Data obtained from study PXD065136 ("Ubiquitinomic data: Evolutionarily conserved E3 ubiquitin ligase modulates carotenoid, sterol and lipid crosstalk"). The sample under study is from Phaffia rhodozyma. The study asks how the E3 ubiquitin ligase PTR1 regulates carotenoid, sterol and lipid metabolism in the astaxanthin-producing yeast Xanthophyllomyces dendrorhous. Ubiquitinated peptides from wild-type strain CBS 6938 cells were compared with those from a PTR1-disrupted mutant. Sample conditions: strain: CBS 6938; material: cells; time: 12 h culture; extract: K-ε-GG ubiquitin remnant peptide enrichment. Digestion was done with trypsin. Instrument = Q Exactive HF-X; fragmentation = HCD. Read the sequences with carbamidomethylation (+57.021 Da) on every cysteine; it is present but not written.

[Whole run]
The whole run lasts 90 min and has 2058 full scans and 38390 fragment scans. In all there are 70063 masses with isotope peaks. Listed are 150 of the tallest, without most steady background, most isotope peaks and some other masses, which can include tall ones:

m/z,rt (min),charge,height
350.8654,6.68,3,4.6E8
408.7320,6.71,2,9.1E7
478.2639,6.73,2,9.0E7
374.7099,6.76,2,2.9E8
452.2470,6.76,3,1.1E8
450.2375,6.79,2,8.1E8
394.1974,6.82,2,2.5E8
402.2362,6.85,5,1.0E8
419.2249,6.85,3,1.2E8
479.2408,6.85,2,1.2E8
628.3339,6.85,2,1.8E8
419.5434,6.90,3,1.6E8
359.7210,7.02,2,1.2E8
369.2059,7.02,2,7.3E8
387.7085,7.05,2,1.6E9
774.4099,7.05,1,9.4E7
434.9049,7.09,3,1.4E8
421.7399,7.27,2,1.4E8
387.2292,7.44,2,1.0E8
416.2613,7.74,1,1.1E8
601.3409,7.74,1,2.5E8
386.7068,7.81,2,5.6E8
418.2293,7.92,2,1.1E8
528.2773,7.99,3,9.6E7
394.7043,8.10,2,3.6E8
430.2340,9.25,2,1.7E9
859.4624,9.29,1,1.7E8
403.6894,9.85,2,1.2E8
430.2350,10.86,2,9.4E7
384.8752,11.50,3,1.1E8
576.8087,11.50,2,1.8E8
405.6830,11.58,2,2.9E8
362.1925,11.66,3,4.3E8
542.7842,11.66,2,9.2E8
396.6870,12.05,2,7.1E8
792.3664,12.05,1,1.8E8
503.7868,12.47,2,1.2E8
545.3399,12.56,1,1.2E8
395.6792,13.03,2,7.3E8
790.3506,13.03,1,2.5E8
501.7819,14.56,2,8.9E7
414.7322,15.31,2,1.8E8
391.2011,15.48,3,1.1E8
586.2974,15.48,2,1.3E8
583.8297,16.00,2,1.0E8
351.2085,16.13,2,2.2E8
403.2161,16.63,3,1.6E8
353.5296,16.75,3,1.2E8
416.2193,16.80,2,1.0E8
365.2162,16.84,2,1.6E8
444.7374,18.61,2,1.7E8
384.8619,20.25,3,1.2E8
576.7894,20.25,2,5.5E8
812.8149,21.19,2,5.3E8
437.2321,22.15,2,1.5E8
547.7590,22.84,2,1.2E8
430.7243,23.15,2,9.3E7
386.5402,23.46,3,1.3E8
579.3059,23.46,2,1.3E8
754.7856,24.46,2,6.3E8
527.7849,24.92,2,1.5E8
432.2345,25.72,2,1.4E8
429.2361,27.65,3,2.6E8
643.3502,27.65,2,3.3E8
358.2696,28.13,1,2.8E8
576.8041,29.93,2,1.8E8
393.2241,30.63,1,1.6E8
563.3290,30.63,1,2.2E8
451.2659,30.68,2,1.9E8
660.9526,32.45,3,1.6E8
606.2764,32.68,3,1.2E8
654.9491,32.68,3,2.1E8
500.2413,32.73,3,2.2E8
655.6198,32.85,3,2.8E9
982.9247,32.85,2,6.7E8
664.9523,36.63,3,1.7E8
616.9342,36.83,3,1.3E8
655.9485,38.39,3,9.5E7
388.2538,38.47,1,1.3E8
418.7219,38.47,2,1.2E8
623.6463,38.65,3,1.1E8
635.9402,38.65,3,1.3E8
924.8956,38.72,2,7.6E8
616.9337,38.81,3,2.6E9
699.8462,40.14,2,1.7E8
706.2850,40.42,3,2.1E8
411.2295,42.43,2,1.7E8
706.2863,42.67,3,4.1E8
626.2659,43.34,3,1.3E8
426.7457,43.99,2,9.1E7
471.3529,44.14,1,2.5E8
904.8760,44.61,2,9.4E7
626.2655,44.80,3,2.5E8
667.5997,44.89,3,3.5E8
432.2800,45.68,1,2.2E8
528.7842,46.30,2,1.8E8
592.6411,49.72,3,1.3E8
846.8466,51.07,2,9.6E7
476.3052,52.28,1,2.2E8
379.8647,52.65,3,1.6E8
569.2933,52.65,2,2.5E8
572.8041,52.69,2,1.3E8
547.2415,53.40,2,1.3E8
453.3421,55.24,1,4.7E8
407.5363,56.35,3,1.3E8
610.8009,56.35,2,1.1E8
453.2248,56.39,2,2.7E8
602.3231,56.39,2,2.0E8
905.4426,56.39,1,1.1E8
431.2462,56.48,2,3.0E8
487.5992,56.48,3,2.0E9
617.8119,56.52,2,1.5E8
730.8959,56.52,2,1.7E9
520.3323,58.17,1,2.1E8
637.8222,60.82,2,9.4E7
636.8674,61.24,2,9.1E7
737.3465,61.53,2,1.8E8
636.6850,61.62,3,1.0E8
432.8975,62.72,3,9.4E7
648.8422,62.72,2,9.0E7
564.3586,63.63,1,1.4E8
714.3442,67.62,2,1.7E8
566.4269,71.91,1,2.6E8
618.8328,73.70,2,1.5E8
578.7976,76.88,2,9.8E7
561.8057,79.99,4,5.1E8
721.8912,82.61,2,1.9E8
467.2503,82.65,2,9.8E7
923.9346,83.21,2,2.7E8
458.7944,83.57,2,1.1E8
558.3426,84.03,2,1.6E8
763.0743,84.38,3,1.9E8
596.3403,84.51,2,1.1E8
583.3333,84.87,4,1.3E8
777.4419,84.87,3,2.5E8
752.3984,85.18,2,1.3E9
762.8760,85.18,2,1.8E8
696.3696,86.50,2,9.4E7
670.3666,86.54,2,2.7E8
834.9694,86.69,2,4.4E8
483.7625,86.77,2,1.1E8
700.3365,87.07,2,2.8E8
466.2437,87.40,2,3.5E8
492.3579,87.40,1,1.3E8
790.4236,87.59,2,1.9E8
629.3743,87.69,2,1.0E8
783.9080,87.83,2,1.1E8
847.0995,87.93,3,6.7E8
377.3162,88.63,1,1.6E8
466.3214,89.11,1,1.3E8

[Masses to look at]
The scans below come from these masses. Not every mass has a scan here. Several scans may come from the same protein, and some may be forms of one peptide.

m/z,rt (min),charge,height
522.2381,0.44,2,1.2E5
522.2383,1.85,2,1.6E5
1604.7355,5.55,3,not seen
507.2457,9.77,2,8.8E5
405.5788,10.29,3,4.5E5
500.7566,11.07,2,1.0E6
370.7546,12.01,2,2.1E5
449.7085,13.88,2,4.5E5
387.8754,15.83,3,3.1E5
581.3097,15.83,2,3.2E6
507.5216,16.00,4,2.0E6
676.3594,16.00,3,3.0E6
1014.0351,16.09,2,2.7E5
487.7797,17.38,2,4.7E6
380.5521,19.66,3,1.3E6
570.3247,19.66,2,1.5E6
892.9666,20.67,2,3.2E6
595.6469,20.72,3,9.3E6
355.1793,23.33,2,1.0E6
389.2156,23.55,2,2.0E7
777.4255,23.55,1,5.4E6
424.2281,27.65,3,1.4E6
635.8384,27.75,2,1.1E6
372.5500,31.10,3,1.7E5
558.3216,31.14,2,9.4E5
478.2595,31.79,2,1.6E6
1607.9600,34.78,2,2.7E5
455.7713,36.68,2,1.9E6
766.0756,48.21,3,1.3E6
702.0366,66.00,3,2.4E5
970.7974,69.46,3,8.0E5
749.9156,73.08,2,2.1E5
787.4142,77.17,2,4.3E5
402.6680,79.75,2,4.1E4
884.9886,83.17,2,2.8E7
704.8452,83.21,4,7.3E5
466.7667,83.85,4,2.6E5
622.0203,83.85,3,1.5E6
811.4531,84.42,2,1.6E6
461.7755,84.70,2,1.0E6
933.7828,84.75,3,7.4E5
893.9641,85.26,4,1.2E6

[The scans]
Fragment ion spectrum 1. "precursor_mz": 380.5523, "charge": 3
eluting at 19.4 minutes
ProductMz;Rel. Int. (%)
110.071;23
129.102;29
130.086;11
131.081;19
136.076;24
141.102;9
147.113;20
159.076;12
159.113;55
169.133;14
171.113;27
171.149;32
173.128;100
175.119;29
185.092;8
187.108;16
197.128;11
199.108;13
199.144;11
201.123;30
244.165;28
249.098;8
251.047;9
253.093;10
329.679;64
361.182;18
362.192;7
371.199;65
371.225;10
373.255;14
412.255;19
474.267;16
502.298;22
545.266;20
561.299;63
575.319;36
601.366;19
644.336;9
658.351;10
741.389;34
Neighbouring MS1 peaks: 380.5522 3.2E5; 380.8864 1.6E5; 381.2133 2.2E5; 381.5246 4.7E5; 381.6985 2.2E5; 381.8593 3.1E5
Identified fragments:
147.113 y1
545.266 y5
644.336 y6
741.389 y7
371.199 y7++
201.123 b2
129.102 y1-H2O
130.086 y1-NH3
362.192 y7-H2O++
173.128 a2
110.071 H immonium
Candidate: TVVVPVSHSSK
How sure: 99%
Alternatives: n/a
Protein: Endoplasmic reticulum protein EP58, contains filamin rod domain and KDEL motif (A0A0F7SFS6, Phaffia rhodozyma)

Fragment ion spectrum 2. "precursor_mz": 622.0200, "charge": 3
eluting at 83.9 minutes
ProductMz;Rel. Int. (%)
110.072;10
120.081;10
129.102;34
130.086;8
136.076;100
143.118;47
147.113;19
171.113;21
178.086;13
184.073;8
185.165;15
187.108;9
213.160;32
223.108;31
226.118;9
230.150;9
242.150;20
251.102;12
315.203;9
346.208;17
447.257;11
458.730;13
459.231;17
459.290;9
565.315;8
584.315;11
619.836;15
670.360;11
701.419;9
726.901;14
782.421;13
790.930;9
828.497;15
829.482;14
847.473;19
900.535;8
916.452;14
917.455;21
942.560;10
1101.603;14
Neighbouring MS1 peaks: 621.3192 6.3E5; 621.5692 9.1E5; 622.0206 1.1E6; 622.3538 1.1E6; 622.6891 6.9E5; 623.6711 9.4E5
Identified fragments:
147.113 y1
346.208 y3
447.257 y4
584.315 y5
1101.603 y10
619.836 y11++
670.360 y12++
726.901 y13++
790.930 y14++
847.473 y15++
565.315 y15+++
171.113 b2
129.102 y1-H2O
130.086 y1-NH3
782.421 y14-NH3++
143.118 a2
110.072 H immonium
120.081 F immonium
Candidate: GILQITHGLSFLHTQAK
How sure: 99%
Alternatives: n/a
Protein: Kinase-like protein (A0A0F7SP44, Phaffia rhodozyma)

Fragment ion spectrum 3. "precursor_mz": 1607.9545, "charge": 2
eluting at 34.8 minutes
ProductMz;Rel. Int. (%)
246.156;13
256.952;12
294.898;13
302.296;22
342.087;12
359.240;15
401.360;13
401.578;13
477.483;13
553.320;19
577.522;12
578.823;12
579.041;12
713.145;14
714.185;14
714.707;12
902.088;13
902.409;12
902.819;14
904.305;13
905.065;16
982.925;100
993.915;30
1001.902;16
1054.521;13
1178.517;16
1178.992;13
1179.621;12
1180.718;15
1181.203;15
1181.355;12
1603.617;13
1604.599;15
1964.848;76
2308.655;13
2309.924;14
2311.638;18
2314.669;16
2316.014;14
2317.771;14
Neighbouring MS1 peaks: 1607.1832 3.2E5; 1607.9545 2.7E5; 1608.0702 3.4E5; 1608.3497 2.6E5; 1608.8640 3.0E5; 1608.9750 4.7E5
Identified fragments: -
Candidate: unidentified

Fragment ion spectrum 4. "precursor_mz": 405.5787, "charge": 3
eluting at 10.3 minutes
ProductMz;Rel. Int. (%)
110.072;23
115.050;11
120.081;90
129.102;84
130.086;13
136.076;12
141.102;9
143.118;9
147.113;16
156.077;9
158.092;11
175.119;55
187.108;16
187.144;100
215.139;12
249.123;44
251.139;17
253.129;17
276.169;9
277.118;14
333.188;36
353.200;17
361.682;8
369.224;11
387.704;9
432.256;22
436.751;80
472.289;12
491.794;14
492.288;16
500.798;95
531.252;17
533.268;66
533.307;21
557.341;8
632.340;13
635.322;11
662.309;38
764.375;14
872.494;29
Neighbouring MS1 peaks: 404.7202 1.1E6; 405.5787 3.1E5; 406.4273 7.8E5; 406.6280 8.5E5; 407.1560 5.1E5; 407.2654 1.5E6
Identified fragments:
175.119 y1
333.188 y3
432.256 y4
533.307 y5
872.494 y7
436.751 y7++
500.798 y8++
557.341 y9++
215.139 b2
158.092 y1-NH3
491.794 y8-H2O++
492.288 y8-NH3++
187.144 a2
Candidate: TLKPK[+114.0429]TVASR
How sure: 99%
Alternatives: n/a
Protein: Endoplasmic reticulum protein EP58, contains filamin rod domain and KDEL motif (A0A0F7SFS6, Phaffia rhodozyma)

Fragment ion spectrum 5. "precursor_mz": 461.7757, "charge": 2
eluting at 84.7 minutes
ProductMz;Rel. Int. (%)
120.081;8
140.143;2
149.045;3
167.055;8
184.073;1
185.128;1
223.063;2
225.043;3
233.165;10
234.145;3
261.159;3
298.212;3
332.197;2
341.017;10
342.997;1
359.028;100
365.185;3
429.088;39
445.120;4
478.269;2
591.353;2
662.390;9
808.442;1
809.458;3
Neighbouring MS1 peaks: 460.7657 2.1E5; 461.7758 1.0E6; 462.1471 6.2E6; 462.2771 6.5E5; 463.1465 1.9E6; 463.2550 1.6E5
Identified fragments:
234.145 y2
365.185 y3
478.269 y4
591.353 y5
662.390 y6
809.458 y7
261.159 b2
332.197 b3
233.165 a2
298.212 internal ALL
120.081 F immonium
Candidate: LFALLMSK
How sure: 99%
Alternatives: n/a
Protein: Endoplasmic reticulum protein EP58, contains filamin rod domain and KDEL motif (A0A0F7SFS6, Phaffia rhodozyma)

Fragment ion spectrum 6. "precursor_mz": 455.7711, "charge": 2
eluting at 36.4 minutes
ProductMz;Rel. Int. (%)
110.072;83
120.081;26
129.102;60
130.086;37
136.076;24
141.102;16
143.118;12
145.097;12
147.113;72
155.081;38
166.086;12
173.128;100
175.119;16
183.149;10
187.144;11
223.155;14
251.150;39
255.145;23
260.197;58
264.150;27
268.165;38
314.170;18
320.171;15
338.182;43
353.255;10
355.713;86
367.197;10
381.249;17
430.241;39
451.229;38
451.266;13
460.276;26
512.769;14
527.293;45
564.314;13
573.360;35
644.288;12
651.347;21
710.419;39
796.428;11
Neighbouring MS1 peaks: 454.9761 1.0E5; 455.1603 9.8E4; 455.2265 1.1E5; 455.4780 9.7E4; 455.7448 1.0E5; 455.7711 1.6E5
Identified fragments:
147.113 y1
260.197 y2
460.276 y4
573.360 y5
710.419 y6
355.713 y6++
338.182 b3
451.266 b4
651.347 b6
129.102 y1-H2O
130.086 y1-NH3
320.171 b3-H2O
173.128 a2
223.155 internal IH-CO
251.150 internal IH
314.170 internal LAE
451.229 internal HLAE
110.072 H immonium
Candidate: SIHLAEIK
How sure: 99%
Alternatives: n/a
Protein: 2-oxoglutarate dehydrogenase, mitochondrial (A0A0F7SJU1, Phaffia rhodozyma)

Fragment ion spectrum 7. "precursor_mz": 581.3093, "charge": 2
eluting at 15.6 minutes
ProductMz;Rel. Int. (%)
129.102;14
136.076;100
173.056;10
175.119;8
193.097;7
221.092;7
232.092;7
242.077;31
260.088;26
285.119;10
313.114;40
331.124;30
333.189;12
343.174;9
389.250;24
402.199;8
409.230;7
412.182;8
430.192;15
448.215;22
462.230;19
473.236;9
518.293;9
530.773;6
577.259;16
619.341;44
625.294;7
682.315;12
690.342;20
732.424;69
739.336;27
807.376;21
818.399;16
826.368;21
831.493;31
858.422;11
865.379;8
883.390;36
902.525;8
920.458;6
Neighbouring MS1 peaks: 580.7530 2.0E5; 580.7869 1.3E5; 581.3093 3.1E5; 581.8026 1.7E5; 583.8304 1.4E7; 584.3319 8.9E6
Identified fragments:
389.250 y2
518.293 y3
619.341 y4
732.424 y5
831.493 y6
902.525 y7
173.056 b2
260.088 b3
331.124 b4
430.192 b5
129.102 y1-H2O
242.077 b3-H2O
313.114 b4-H2O
412.182 b5-H2O
232.092 a3
402.199 a5
473.236 internal TEK[+114.0429]
Candidate: DGSAVITEK[+114.0429]K
How sure: 95%
Alternatives: n/a
Protein: Elongation of fatty acids protein (A0A0F7SIB8, Phaffia rhodozyma)
Another precursor seems to contribute: GGYGSGGYGGGGSK (2+), giving y6 462.230, y7 625.294, y8 682.315, y9 739.336, y10 826.368, y11 883.390

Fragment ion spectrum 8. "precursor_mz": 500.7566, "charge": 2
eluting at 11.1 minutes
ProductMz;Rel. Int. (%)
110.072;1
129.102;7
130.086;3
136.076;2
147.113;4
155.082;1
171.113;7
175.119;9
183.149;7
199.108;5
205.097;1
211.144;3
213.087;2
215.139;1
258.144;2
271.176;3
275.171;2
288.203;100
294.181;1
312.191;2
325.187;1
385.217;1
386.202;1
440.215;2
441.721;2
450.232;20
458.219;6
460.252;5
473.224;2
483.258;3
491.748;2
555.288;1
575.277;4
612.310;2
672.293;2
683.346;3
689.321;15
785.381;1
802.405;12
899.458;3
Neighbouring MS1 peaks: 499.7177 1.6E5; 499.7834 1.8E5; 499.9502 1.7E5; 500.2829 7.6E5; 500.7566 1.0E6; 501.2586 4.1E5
Identified fragments:
147.113 y1
275.171 y2
460.252 y4
575.277 y5
689.321 y6
802.405 y7
899.458 y8
450.232 y8++
199.108 b2
312.191 b3
129.102 y1-H2O
130.086 y1-NH3
258.144 y2-NH3
385.217 y3-H2O
386.202 y3-NH3
672.293 y6-NH3
785.381 y7-NH3
441.721 y8-NH3++
294.181 b3-H2O
171.113 a2
491.748 p-H2O++
325.187 internal PLN
440.215 internal PLND
Candidate: TPLNDGQQK
How sure: 99%
Alternatives: n/a
Protein: Endoplasmic reticulum protein EP58, contains filamin rod domain and KDEL motif (A0A0F7SFS6, Phaffia rhodozyma)

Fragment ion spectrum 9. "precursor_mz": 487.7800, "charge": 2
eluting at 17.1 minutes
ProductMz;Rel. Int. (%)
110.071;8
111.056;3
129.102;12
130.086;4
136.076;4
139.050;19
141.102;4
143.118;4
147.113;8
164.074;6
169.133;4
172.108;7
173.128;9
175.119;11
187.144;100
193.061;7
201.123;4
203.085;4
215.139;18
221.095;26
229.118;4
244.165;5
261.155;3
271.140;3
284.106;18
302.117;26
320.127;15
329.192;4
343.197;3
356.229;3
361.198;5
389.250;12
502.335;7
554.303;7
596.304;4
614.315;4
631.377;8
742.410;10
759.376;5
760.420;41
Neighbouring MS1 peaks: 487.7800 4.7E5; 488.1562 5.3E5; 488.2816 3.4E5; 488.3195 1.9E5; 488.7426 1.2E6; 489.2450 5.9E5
Identified fragments:
147.113 y1
389.250 y2
502.335 y3
631.377 y4
760.420 y5
215.139 b2
129.102 y1-H2O
130.086 y1-NH3
742.410 y5-H2O
187.144 a2
356.229 internal LK[+114.0429]
614.315 internal EELK[+114.0429]
Candidate: TIEELK[+114.0429]K
How sure: 60%
Alternatives: TIEEIK[+114.0429]K (40%)
Protein: Small gtpase-binding protein (A0A0F7SLW0, Phaffia rhodozyma)

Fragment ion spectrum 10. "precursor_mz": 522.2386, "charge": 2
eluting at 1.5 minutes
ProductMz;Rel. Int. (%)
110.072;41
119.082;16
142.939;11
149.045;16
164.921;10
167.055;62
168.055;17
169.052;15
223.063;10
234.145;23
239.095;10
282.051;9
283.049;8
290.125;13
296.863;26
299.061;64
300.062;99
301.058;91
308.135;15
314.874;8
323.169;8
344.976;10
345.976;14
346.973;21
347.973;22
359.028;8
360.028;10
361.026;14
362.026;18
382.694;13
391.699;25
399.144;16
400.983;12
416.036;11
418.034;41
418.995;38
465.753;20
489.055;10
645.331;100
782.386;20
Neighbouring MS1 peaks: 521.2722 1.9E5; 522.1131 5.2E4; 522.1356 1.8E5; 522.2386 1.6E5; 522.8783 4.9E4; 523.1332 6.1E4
Identified fragments:
645.331 y6
323.169 y6++
782.386 y7
391.699 y7++
399.144 b3
382.694 y7-H2O++
110.072 H immonium
Candidate: TCHPSSQAR
How sure: 90%
Alternatives: n/a
Protein: Endoplasmic reticulum protein EP58, contains filamin rod domain and KDEL motif (A0A0F7SFS6, Phaffia rhodozyma)

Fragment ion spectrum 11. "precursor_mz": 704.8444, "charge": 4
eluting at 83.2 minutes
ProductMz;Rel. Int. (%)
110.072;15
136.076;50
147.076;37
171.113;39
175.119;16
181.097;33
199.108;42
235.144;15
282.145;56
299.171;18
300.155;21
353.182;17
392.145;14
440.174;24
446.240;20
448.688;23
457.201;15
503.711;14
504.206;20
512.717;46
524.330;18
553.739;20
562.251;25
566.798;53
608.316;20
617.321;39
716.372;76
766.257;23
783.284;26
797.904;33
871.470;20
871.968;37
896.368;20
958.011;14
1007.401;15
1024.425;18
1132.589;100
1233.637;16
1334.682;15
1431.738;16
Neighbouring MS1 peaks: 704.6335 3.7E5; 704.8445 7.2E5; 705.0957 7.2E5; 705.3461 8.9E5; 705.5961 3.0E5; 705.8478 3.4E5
Identified fragments:
175.119 y1
524.330 y4
1132.589 y9
566.798 y9++
1233.637 y10
617.321 y10++
1334.682 y11
1431.738 y12
716.372 y12++
797.904 y13++
783.284 b6
392.145 b6++
896.368 b7
448.688 b7++
1024.425 b8
512.717 b8++
562.251 b9++
608.316 y10-H2O++
766.257 b6-NH3
440.174 b7-NH3++
1007.401 b8-NH3
503.711 b8-H2O++
504.206 b8-NH3++
553.739 b9-NH3++
171.113 internal PT-CO
181.097 internal PT-H2O
199.108 internal PT
282.145 internal PTT-H2O
300.155 internal PTT
110.072 H immonium
136.076 Y immonium
Candidate: QHQDCNLQVVYPTTPSNYFHVLR
How sure: 99%
Alternatives: n/a
Protein: 2-oxoglutarate dehydrogenase, mitochondrial (A0A0F7SJU1, Phaffia rhodozyma)

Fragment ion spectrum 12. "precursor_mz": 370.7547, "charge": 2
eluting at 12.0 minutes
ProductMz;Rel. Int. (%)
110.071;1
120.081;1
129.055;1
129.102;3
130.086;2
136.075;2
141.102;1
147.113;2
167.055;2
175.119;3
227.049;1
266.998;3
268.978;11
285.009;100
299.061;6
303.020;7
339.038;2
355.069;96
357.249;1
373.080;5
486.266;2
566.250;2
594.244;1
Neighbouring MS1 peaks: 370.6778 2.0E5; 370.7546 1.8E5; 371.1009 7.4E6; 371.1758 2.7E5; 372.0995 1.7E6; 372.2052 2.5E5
Identified fragments:
147.113 y1
357.249 y3
129.102 y1-H2O
130.086 y1-NH3
Candidate: AALKPIK
How sure: 30%
Alternatives: n/a
Protein: Small ribosomal subunit protein bS18m (A0A0F7SIN8, Phaffia rhodozyma), if the peptide is right

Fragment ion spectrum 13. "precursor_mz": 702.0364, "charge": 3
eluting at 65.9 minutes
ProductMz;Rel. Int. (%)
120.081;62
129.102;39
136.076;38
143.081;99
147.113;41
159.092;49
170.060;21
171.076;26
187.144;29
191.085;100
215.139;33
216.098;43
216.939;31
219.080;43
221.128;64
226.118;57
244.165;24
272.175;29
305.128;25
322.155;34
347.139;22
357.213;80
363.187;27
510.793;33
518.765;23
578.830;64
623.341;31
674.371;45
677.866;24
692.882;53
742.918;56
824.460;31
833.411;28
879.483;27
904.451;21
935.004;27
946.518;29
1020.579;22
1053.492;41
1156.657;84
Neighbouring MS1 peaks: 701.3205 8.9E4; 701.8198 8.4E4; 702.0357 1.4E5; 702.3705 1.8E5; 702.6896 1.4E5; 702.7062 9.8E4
Identified fragments:
147.113 y1
363.187 y3
674.371 y6
946.518 y9
1156.657 y11
578.830 y11++
742.918 y14++
879.483 y17++
219.080 b2
347.139 b3
129.102 y1-H2O
677.866 y13-NH3++
935.004 y18-NH3++
191.085 a2
Candidate: SMQSSVLNTPLSGKPTISEK
How sure: 90%
Alternatives: n/a
Protein: Concanavalin A-like lectin/glucanase, subgroup (A0A0F7SQ50, Phaffia rhodozyma)

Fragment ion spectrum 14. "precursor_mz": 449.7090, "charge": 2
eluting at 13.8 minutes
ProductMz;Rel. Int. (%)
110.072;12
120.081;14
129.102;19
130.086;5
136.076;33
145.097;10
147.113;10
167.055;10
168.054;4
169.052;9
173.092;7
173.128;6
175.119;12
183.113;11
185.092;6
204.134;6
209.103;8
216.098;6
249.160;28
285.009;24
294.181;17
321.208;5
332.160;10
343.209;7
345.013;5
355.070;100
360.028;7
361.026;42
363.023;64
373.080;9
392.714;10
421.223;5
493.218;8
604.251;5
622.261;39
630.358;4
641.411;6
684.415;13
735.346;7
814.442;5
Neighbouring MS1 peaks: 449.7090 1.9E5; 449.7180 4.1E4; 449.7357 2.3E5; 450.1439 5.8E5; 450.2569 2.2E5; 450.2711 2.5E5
Identified fragments:
175.119 y1
493.218 y4
622.261 y5
735.346 y6
604.251 y5-H2O
249.160 a2
136.076 Y immonium
Candidate: YIECSAR
How sure: 99%
Alternatives: n/a
Protein: Small gtpase-binding protein (A0A0F7SLW0, Phaffia rhodozyma)

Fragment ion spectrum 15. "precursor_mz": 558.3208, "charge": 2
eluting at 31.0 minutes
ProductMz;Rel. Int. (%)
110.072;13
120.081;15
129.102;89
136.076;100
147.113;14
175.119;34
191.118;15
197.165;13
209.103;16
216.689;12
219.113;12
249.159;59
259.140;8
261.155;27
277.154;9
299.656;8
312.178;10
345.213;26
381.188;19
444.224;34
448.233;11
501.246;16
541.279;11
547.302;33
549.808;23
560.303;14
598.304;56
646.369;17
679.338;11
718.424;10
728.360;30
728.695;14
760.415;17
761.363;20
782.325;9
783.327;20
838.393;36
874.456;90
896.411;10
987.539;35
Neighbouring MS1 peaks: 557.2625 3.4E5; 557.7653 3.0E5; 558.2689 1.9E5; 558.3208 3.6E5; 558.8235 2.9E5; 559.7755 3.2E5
Identified fragments:
175.119 y1
448.233 y3
547.302 y4
646.369 y5
760.415 y6
874.456 y7
987.539 y8
549.808 p-NH3++
Candidate: KINNVVLCR
How sure: 99%
Alternatives: n/a
Protein: 2-oxoglutarate dehydrogenase, mitochondrial (A0A0F7SJU1, Phaffia rhodozyma)

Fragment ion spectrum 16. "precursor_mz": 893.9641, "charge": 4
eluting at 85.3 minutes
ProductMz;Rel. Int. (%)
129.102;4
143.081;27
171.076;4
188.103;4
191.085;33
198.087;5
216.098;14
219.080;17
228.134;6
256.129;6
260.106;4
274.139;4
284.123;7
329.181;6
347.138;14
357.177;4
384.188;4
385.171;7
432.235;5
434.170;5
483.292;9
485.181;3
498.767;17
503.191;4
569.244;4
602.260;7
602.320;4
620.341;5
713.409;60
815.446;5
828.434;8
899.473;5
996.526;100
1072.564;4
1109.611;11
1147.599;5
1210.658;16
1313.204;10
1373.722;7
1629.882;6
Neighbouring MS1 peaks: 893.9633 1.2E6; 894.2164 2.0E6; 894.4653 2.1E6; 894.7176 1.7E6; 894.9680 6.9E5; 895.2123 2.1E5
Against scan 13, the neutral mass is about 1468.74 Da heavier. The peaks in common include that scan's b2 and b3. Shifted by that mass, divided by the ion's charge: that scan's y11++ to 1313.204 (y23++ here).
Identified fragments:
432.235 y3
713.409 y6
828.434 y7
899.473 y8
996.526 y9
498.767 y9++
1109.611 y10
1210.658 y11
1373.722 y12
1313.204 y23++
219.080 b2
347.138 b3
434.170 b4
503.191 b5-H2O
602.260 b6-H2O
191.085 a2
188.103 internal QS-CO
198.087 internal QS-H2O
216.098 internal QS
228.134 internal LN
256.129 internal SSV-H2O
260.106 internal MQ
274.139 internal SSV
284.123 internal PAD
329.181 internal LNT
483.292 internal PLSGK
620.341 internal K[+114.0429]YTL
Candidate: SMQSSVLNTPLSGKPTISEK[+114.0429]YTLPADPALWAR
How sure: 75%
Alternatives: SMQSSVLNTPLSGK[+114.0429]PTISEKYTLPADPALWAR (15%)
Protein: Concanavalin A-like lectin/glucanase, subgroup (A0A0F7SQ50, Phaffia rhodozyma)

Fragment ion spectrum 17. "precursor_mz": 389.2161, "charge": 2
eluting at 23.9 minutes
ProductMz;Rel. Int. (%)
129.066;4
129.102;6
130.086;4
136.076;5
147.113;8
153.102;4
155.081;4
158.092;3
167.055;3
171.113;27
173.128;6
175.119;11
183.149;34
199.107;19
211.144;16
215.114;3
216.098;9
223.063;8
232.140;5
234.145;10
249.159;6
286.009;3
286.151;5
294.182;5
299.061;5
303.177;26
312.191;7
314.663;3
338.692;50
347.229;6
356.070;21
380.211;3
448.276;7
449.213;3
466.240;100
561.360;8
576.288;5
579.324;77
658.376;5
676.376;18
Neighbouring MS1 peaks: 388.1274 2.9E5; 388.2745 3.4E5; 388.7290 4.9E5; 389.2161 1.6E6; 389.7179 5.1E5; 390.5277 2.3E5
Identified fragments:
175.119 y1
232.140 y2
303.177 y3
466.240 y4
579.324 y5
676.376 y6
338.692 y6++
199.107 b2
312.191 b3
158.092 y1-NH3
215.114 y2-NH3
286.151 y3-NH3
449.213 y4-NH3
294.182 b3-H2O
171.113 a2
380.211 p-H2O++
129.066 internal AG
183.149 internal PL-CO
211.144 internal PL
136.076 Y immonium
Candidate: TPLYAGR
How sure: 99%
Alternatives: n/a
Protein: 2-oxoglutarate dehydrogenase, mitochondrial (A0A0F7SJU1, Phaffia rhodozyma)

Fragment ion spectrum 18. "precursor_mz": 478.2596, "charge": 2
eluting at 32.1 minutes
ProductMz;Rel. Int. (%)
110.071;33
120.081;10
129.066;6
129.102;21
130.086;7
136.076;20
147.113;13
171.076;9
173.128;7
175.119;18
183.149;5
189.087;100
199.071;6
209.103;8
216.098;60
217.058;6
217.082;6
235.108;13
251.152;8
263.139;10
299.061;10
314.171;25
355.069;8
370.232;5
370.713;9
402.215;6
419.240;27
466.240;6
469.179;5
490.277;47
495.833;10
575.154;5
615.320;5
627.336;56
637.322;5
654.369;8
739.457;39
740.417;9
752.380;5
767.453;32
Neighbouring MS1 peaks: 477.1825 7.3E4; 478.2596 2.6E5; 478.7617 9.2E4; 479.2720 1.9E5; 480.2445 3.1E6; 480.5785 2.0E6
Identified fragments:
175.119 y1
419.240 y3
490.277 y4
627.336 y5
314.171 y5++
740.417 y6
370.713 y6++
216.098 b2
466.240 b4
402.215 y3-NH3
199.071 b2-NH3
209.103 internal HA
251.152 internal IH
110.071 H immonium
120.081 F immonium
Candidate: TNIHAPFR
How sure: 99%
Alternatives: n/a
Protein: Small ribosomal subunit protein bS18m (A0A0F7SIN8, Phaffia rhodozyma)

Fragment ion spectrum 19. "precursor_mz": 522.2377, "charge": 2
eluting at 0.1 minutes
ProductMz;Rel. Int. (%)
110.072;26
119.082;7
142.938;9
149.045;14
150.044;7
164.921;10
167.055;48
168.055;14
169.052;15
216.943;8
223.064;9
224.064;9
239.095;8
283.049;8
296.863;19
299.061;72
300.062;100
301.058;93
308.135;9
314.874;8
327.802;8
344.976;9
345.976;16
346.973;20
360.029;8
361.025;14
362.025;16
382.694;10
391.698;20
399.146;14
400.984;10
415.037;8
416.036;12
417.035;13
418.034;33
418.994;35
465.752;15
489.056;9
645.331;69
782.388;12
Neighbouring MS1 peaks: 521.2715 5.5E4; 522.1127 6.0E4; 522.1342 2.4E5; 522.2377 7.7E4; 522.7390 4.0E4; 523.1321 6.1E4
Same precursor as scan 10. Recurring here: scan 10's b3, y6, y7 and y7++.
Identified fragments:
645.331 y6
782.388 y7
391.698 y7++
399.146 b3
382.694 y7-H2O++
110.072 H immonium
Candidate: TCHPSSQAR
How sure: 90%
Alternatives: n/a
Protein: Endoplasmic reticulum protein EP58, contains filamin rod domain and KDEL motif (A0A0F7SFS6, Phaffia rhodozyma)

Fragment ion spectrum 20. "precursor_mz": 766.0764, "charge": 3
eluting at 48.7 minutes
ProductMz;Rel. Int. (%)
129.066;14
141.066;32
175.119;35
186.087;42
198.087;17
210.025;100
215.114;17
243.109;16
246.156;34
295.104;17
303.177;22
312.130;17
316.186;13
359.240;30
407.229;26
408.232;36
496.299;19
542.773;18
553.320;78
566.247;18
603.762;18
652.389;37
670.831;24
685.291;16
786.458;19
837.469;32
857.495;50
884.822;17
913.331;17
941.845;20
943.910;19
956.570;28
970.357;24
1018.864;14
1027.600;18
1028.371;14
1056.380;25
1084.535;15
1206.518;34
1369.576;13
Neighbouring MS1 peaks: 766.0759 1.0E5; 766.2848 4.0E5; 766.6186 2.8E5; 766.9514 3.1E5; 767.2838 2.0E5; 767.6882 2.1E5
Identified fragments:
175.119 y1
246.156 y2
303.177 y3
786.458 y6
857.495 y7
956.570 y8
1027.600 y9
1084.535 b10
542.773 b10++
670.831 b13++
Candidate: TSQRPVSQAEGQAVAQK[+114.0429]IGAR
How sure: 90%
Alternatives: n/a
Protein: Small gtpase-binding protein (A0A0F7SLW0, Phaffia rhodozyma)

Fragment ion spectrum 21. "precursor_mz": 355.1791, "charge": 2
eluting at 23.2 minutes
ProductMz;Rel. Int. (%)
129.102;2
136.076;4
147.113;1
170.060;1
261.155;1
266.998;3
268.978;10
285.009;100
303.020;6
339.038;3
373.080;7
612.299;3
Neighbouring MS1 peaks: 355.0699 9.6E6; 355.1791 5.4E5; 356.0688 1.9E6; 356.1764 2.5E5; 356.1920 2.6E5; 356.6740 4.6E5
Identified fragments: -
Candidate: no confident match

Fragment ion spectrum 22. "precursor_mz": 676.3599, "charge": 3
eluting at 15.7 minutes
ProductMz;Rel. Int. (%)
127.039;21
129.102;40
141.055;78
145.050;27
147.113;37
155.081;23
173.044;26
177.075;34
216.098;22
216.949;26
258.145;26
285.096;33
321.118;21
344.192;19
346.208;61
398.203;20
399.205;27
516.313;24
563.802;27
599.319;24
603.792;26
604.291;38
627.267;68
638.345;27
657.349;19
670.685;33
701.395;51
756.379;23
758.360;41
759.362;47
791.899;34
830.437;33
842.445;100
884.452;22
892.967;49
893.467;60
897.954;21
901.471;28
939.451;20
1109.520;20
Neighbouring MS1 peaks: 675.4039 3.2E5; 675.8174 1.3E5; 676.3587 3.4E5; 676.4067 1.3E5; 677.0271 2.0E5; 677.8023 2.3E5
Identified fragments:
147.113 y1
346.208 y3
516.313 y5
701.395 y7
830.437 y8
901.471 y9
842.445 y16++
892.967 y17++
344.192 b2
563.802 b9++
599.319 b10++
756.379 b13++
791.899 b14++
129.102 y1-H2O
258.145 y2-NH3
884.452 y9-NH3
670.685 p-NH3+++
216.098 internal SQ
893.467 y17++ iso1
Candidate: K[+114.0429]TSQRPVSQAEGQAVAQK
How sure: 99%
Alternatives: n/a
Protein: Small gtpase-binding protein (A0A0F7SLW0, Phaffia rhodozyma)

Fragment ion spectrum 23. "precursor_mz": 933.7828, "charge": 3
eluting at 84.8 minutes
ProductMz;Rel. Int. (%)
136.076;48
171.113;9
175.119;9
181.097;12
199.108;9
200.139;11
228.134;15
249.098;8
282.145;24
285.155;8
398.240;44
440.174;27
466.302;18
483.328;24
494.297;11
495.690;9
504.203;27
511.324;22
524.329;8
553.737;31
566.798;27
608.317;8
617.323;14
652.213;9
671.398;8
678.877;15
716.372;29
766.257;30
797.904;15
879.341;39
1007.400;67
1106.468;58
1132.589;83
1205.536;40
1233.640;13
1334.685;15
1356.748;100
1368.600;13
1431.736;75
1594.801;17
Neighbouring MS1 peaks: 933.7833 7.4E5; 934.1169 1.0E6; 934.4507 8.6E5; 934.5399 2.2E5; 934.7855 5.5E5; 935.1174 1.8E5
Compared with scan 11, the neutral mass is about 17.02 Da lighter. Shared peaks include that scan's y9, y9++, y10, y10++, y11, y12, y12++ and y13++. Moved by the same mass, divided by the ion's charge: scan 11's b6 to 766.257, b7 to 879.341, b7++ to 440.174, b8 to 1007.400, b8++ to 504.203.
Identified fragments:
175.119 y1
524.329 y4
671.398 y5
1132.589 y9
566.798 y9++
1233.640 y10
617.323 y10++
1334.685 y11
1431.736 y12
716.372 y12++
1594.801 y13
797.904 y13++
249.098 b2
652.213 b5
766.257 b6
879.341 b7
440.174 b7++
1007.400 b8
504.203 b8++
1106.468 b9
553.737 b9++
1205.536 b10
1368.600 b11
608.317 y10-H2O++
495.690 b8-NH3++
171.113 internal PT-CO
181.097 internal PT-H2O
199.108 internal PT
200.139 internal NL-CO
228.134 internal NL
136.076 Y immonium
Candidate: [-17.0265]-QHQDCNLQVVYPTTPSNYFHVLR
How sure: 99%
Alternatives: n/a
Protein: 2-oxoglutarate dehydrogenase, mitochondrial (A0A0F7SJU1, Phaffia rhodozyma)

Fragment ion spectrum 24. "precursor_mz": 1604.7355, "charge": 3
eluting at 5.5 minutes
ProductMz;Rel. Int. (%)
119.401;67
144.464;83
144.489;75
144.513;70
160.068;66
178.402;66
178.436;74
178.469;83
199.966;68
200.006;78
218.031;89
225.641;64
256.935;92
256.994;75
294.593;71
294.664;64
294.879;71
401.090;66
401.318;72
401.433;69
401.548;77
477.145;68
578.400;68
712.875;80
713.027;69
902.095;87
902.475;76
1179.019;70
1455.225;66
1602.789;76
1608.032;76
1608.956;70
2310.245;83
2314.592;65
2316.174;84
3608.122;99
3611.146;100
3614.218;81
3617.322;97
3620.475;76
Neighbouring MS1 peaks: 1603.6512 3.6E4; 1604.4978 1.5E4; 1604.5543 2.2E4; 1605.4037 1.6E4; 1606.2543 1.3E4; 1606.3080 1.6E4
Identified fragments: -
Candidate: unidentified

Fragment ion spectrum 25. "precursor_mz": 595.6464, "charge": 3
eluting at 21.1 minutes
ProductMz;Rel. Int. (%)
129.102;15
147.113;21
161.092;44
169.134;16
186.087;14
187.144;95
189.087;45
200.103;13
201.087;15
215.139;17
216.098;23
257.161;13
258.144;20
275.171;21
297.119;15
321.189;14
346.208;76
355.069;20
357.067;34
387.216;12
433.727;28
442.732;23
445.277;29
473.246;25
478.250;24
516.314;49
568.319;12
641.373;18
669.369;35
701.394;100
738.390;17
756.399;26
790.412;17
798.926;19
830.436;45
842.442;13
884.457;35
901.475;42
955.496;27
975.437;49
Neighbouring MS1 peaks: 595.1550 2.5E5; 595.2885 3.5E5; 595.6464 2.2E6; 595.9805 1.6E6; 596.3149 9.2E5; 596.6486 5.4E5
Relative to scan 22, the neutral mass is about 242.14 Da lighter. Recurring here: scan 22's y1, y3, y5, y7, y8, y9 and y16++. Shifted by that mass, divided by the ion's charge: that scan's b9++ to 442.732 (b8++ here), b10++ to 478.250 (b9++ here).
Identified fragments:
147.113 y1
275.171 y2
346.208 y3
445.277 y4
516.314 y5
701.394 y7
830.436 y8
901.475 y9
798.926 y15++
842.442 y16++
189.087 b2
473.246 b4
669.369 b6
756.399 b7
884.457 b8
442.732 b8++
955.496 b9
478.250 b9++
129.102 y1-H2O
257.161 y2-H2O
258.144 y2-NH3
790.412 y15-NH3++
738.390 b7-H2O
433.727 b8-H2O++
161.092 a2
641.373 a6
186.087 internal GQ
200.103 internal QA
201.087 internal AE
216.098 internal SQ
Candidate: TSQRPVSQAEGQAVAQK
How sure: 99%
Alternatives: n/a
Protein: Small gtpase-binding protein (A0A0F7SLW0, Phaffia rhodozyma)

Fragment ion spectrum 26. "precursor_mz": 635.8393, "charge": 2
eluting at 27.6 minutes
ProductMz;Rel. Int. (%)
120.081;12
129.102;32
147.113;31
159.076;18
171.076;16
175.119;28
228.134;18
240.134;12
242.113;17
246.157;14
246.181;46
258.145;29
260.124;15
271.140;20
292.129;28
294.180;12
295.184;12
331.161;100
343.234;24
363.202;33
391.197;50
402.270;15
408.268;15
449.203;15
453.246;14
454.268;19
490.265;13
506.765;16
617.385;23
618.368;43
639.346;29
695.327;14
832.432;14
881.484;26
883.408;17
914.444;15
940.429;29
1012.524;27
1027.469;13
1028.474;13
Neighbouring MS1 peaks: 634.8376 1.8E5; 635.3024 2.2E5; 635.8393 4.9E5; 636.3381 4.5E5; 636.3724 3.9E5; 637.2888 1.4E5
Identified fragments:
175.119 y1
639.346 y5
881.484 y6
1012.524 y7
506.765 y7++
159.076 b2
258.145 b3
240.134 b3-H2O
Candidate: SAVMK[+114.0429]TTVYR with an M+1 precursor
How sure: 99%
Alternatives: n/a
Protein: Endoplasmic reticulum protein EP58, contains filamin rod domain and KDEL motif (A0A0F7SFS6, Phaffia rhodozyma)

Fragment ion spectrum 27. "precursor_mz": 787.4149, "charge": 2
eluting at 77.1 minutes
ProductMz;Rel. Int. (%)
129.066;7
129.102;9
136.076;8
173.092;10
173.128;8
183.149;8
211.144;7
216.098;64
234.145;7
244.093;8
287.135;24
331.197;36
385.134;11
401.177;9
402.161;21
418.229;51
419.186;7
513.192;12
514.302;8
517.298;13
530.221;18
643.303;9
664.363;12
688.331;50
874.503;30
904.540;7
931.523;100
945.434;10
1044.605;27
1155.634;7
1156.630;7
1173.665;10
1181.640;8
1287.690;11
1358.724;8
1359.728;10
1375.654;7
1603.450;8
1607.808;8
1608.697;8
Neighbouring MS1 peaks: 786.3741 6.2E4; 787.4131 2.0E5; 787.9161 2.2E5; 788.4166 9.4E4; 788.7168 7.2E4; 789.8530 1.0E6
Identified fragments:
234.145 y2
331.197 y3
418.229 y4
517.298 y5
664.363 y6
874.503 y8
931.523 y9
1044.605 y10
1287.690 y12
1358.724 y13
216.098 b2
287.135 b3
402.161 b4
530.221 b5
643.303 b6
129.102 y1-H2O
1155.634 y11-NH3
385.134 b4-NH3
513.192 b5-NH3
183.149 internal PL-CO
211.144 internal PL
244.093 internal DQ
1156.630 y11-NH3 iso1
1359.728 y13 iso1
Candidate: TNADQIGPLFVSPSK
How sure: 99%
Alternatives: n/a
Protein: PI31 proteasome regulator (A0A0F7SRM9, Phaffia rhodozyma)

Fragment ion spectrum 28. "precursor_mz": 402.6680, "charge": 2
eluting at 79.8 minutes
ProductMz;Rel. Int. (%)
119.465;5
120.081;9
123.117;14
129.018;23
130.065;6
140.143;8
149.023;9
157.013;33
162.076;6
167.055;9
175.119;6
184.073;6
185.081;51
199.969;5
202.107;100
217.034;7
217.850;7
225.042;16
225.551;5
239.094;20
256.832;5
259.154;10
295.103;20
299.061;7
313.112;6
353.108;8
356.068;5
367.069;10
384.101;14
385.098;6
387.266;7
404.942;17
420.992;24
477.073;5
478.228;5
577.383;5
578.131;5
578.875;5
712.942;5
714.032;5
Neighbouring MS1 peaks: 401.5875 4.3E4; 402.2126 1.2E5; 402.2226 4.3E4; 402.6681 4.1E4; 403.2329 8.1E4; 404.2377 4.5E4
Identified fragments: -
Candidate: no peptide assigned

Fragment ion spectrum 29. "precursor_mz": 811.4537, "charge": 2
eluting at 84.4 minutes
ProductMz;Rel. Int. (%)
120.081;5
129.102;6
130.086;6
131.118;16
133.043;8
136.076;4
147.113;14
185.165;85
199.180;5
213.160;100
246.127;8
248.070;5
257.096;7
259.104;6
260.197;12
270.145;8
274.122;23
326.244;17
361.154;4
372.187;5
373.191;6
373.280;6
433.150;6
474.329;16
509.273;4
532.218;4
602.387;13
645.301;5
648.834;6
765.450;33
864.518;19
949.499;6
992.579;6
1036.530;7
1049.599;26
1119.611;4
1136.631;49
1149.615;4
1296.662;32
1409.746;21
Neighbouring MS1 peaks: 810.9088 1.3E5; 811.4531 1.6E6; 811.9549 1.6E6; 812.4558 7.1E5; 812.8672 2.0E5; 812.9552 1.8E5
Identified fragments:
147.113 y1
260.197 y2
373.280 y3
474.329 y4
602.387 y5
765.450 y6
864.518 y7
992.579 y8
1049.599 y9
1136.631 y10
1296.662 y11
648.834 y11++
1409.746 y12
213.160 b2
326.244 b3
129.102 y1-H2O
130.086 y1-NH3
1119.611 y10-NH3
185.165 a2
246.127 internal LC-CO
248.070 internal CS
274.122 internal LC
361.154 internal LCS
372.187 internal SGQV
433.150 internal CSGQ
133.043 C(cam) immonium
136.076 Y immonium
Candidate: VILCSGQVYQTLLK
How sure: 99%
Alternatives: n/a
Protein: 2-oxoglutarate dehydrogenase, mitochondrial (A0A0F7SJU1, Phaffia rhodozyma)

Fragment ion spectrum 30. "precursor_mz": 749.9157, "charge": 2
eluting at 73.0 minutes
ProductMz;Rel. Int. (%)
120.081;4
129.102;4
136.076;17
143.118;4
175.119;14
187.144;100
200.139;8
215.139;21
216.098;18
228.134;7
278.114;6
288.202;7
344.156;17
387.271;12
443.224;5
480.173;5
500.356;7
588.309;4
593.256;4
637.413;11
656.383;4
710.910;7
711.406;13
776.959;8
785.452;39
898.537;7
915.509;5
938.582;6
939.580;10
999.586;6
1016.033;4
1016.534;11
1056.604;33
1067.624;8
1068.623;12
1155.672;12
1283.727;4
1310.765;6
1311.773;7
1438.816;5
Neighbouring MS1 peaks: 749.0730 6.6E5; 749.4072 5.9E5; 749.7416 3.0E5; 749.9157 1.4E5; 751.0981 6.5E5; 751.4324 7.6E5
Identified fragments:
175.119 y1
387.271 y3
785.452 y7
898.537 y8
999.586 y9
1056.604 y10
1155.672 y11
1283.727 y12
216.098 b2
344.156 b3
443.224 b4
Candidate: SQQVGTLPSVDIVR
How sure: 99%
Alternatives: n/a
Protein: Endoplasmic reticulum protein EP58, contains filamin rod domain and KDEL motif (A0A0F7SFS6, Phaffia rhodozyma)

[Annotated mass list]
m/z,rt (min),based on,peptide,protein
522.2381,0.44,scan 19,TCHPSSQAR,"Endoplasmic reticulum protein EP58, contains filamin rod domain and KDEL motif (A0A0F7SFS6)"
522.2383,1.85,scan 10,TCHPSSQAR,"Endoplasmic reticulum protein EP58, contains filamin rod domain and KDEL motif (A0A0F7SFS6)"
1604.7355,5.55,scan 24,unknown,-
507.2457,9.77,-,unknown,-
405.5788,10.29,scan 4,TLKPK[+114.0429]TVASR,"Endoplasmic reticulum protein EP58, contains filamin rod domain and KDEL motif (A0A0F7SFS6)"
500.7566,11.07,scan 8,TPLNDGQQK,"Endoplasmic reticulum protein EP58, contains filamin rod domain and KDEL motif (A0A0F7SFS6)"
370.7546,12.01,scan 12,AALKPIK (only a guess),"Small ribosomal subunit protein bS18m (A0A0F7SIN8), if the peptide is right"
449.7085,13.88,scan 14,YIECSAR,Small gtpase-binding protein (A0A0F7SLW0)
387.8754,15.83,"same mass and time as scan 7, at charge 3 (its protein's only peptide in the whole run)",DGSAVITEK[+114.0429]K,Elongation of fatty acids protein (A0A0F7SIB8) (rests on one peptide)
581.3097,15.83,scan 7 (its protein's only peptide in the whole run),DGSAVITEK[+114.0429]K,Elongation of fatty acids protein (A0A0F7SIB8) (rests on one peptide)
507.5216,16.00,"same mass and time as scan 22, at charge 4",K[+114.0429]TSQRPVSQAEGQAVAQK,Small gtpase-binding protein (A0A0F7SLW0)
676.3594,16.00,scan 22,K[+114.0429]TSQRPVSQAEGQAVAQK,Small gtpase-binding protein (A0A0F7SLW0)
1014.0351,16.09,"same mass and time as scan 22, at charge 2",K[+114.0429]TSQRPVSQAEGQAVAQK,Small gtpase-binding protein (A0A0F7SLW0)
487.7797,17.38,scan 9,TIEELK[+114.0429]K (I or L uncertain),Small gtpase-binding protein (A0A0F7SLW0)
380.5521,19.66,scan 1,TVVVPVSHSSK,"Endoplasmic reticulum protein EP58, contains filamin rod domain and KDEL motif (A0A0F7SFS6)"
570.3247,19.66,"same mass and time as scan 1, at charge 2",TVVVPVSHSSK,"Endoplasmic reticulum protein EP58, contains filamin rod domain and KDEL motif (A0A0F7SFS6)"
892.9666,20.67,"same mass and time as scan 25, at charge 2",TSQRPVSQAEGQAVAQK,Small gtpase-binding protein (A0A0F7SLW0)
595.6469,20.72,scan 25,TSQRPVSQAEGQAVAQK,Small gtpase-binding protein (A0A0F7SLW0)
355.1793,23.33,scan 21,unknown,-
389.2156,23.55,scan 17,TPLYAGR,"2-oxoglutarate dehydrogenase, mitochondrial (A0A0F7SJU1)"
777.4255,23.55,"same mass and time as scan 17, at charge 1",TPLYAGR,"2-oxoglutarate dehydrogenase, mitochondrial (A0A0F7SJU1)"
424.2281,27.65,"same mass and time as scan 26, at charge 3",SAVMK[+114.0429]TTVYR with an M+1 precursor,"Endoplasmic reticulum protein EP58, contains filamin rod domain and KDEL motif (A0A0F7SFS6)"
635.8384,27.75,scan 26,SAVMK[+114.0429]TTVYR with an M+1 precursor,"Endoplasmic reticulum protein EP58, contains filamin rod domain and KDEL motif (A0A0F7SFS6)"
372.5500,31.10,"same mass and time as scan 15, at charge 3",KINNVVLCR,"2-oxoglutarate dehydrogenase, mitochondrial (A0A0F7SJU1)"
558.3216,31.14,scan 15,KINNVVLCR,"2-oxoglutarate dehydrogenase, mitochondrial (A0A0F7SJU1)"
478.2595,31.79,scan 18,TNIHAPFR,Small ribosomal subunit protein bS18m (A0A0F7SIN8)
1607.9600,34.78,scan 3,unknown,-
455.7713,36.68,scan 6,SIHLAEIK,"2-oxoglutarate dehydrogenase, mitochondrial (A0A0F7SJU1)"
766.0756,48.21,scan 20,TSQRPVSQAEGQAVAQK[+114.0429]IGAR,Small gtpase-binding protein (A0A0F7SLW0)
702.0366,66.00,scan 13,SMQSSVLNTPLSGKPTISEK,"Concanavalin A-like lectin/glucanase, subgroup (A0A0F7SQ50)"
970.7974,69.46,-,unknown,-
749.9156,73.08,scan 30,SQQVGTLPSVDIVR,"Endoplasmic reticulum protein EP58, contains filamin rod domain and KDEL motif (A0A0F7SFS6)"
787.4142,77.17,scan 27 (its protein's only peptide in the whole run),TNADQIGPLFVSPSK,PI31 proteasome regulator (A0A0F7SRM9) (rests on one peptide)
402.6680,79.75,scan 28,unknown,-
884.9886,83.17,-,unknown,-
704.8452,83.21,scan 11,QHQDCNLQVVYPTTPSNYFHVLR,"2-oxoglutarate dehydrogenase, mitochondrial (A0A0F7SJU1)"
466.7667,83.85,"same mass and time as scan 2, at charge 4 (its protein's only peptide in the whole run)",GILQITHGLSFLHTQAK,Kinase-like protein (A0A0F7SP44) (rests on one peptide)
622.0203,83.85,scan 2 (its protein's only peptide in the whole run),GILQITHGLSFLHTQAK,Kinase-like protein (A0A0F7SP44) (rests on one peptide)
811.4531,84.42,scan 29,VILCSGQVYQTLLK,"2-oxoglutarate dehydrogenase, mitochondrial (A0A0F7SJU1)"
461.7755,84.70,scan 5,LFALLMSK,"Endoplasmic reticulum protein EP58, contains filamin rod domain and KDEL motif (A0A0F7SFS6)"
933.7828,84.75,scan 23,[-17.0265]-QHQDCNLQVVYPTTPSNYFHVLR,"2-oxoglutarate dehydrogenase, mitochondrial (A0A0F7SJU1)"
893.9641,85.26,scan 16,SMQSSVLNTPLSGKPTISEK[+114.0429]YTLPADPALWAR (site uncertain),"Concanavalin A-like lectin/glucanase, subgroup (A0A0F7SQ50)"

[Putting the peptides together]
- Scans 1, 4, 5, 8, 10, 19, 26 and 30: 7 peptides of Endoplasmic reticulum protein EP58, contains filamin rod domain and KDEL motif (A0A0F7SFS6, Phaffia rhodozyma). These scans cover residues 5-14, 147-160, 259-267, 275-283, 432-442 and 512-529 of its 633 residues.
- Scans 6, 11, 15, 17, 23 and 29: 5 peptides of 2-oxoglutarate dehydrogenase, mitochondrial (A0A0F7SJU1, Phaffia rhodozyma). These scans cover residues 810-832, 890-903, 909-917, 975-981 and 993-1000 of its 1013 residues.
- Scans 9, 14, 20, 22 and 25: 5 peptides of Small gtpase-binding protein (A0A0F7SLW0, Phaffia rhodozyma). These scans cover residues 96-123 and 125-131 of its 171 residues.
- Scans 13 and 16: 2 peptides of Concanavalin A-like lectin/glucanase, subgroup (A0A0F7SQ50, Phaffia rhodozyma). These scans cover residues 114-145 of its 685 residues.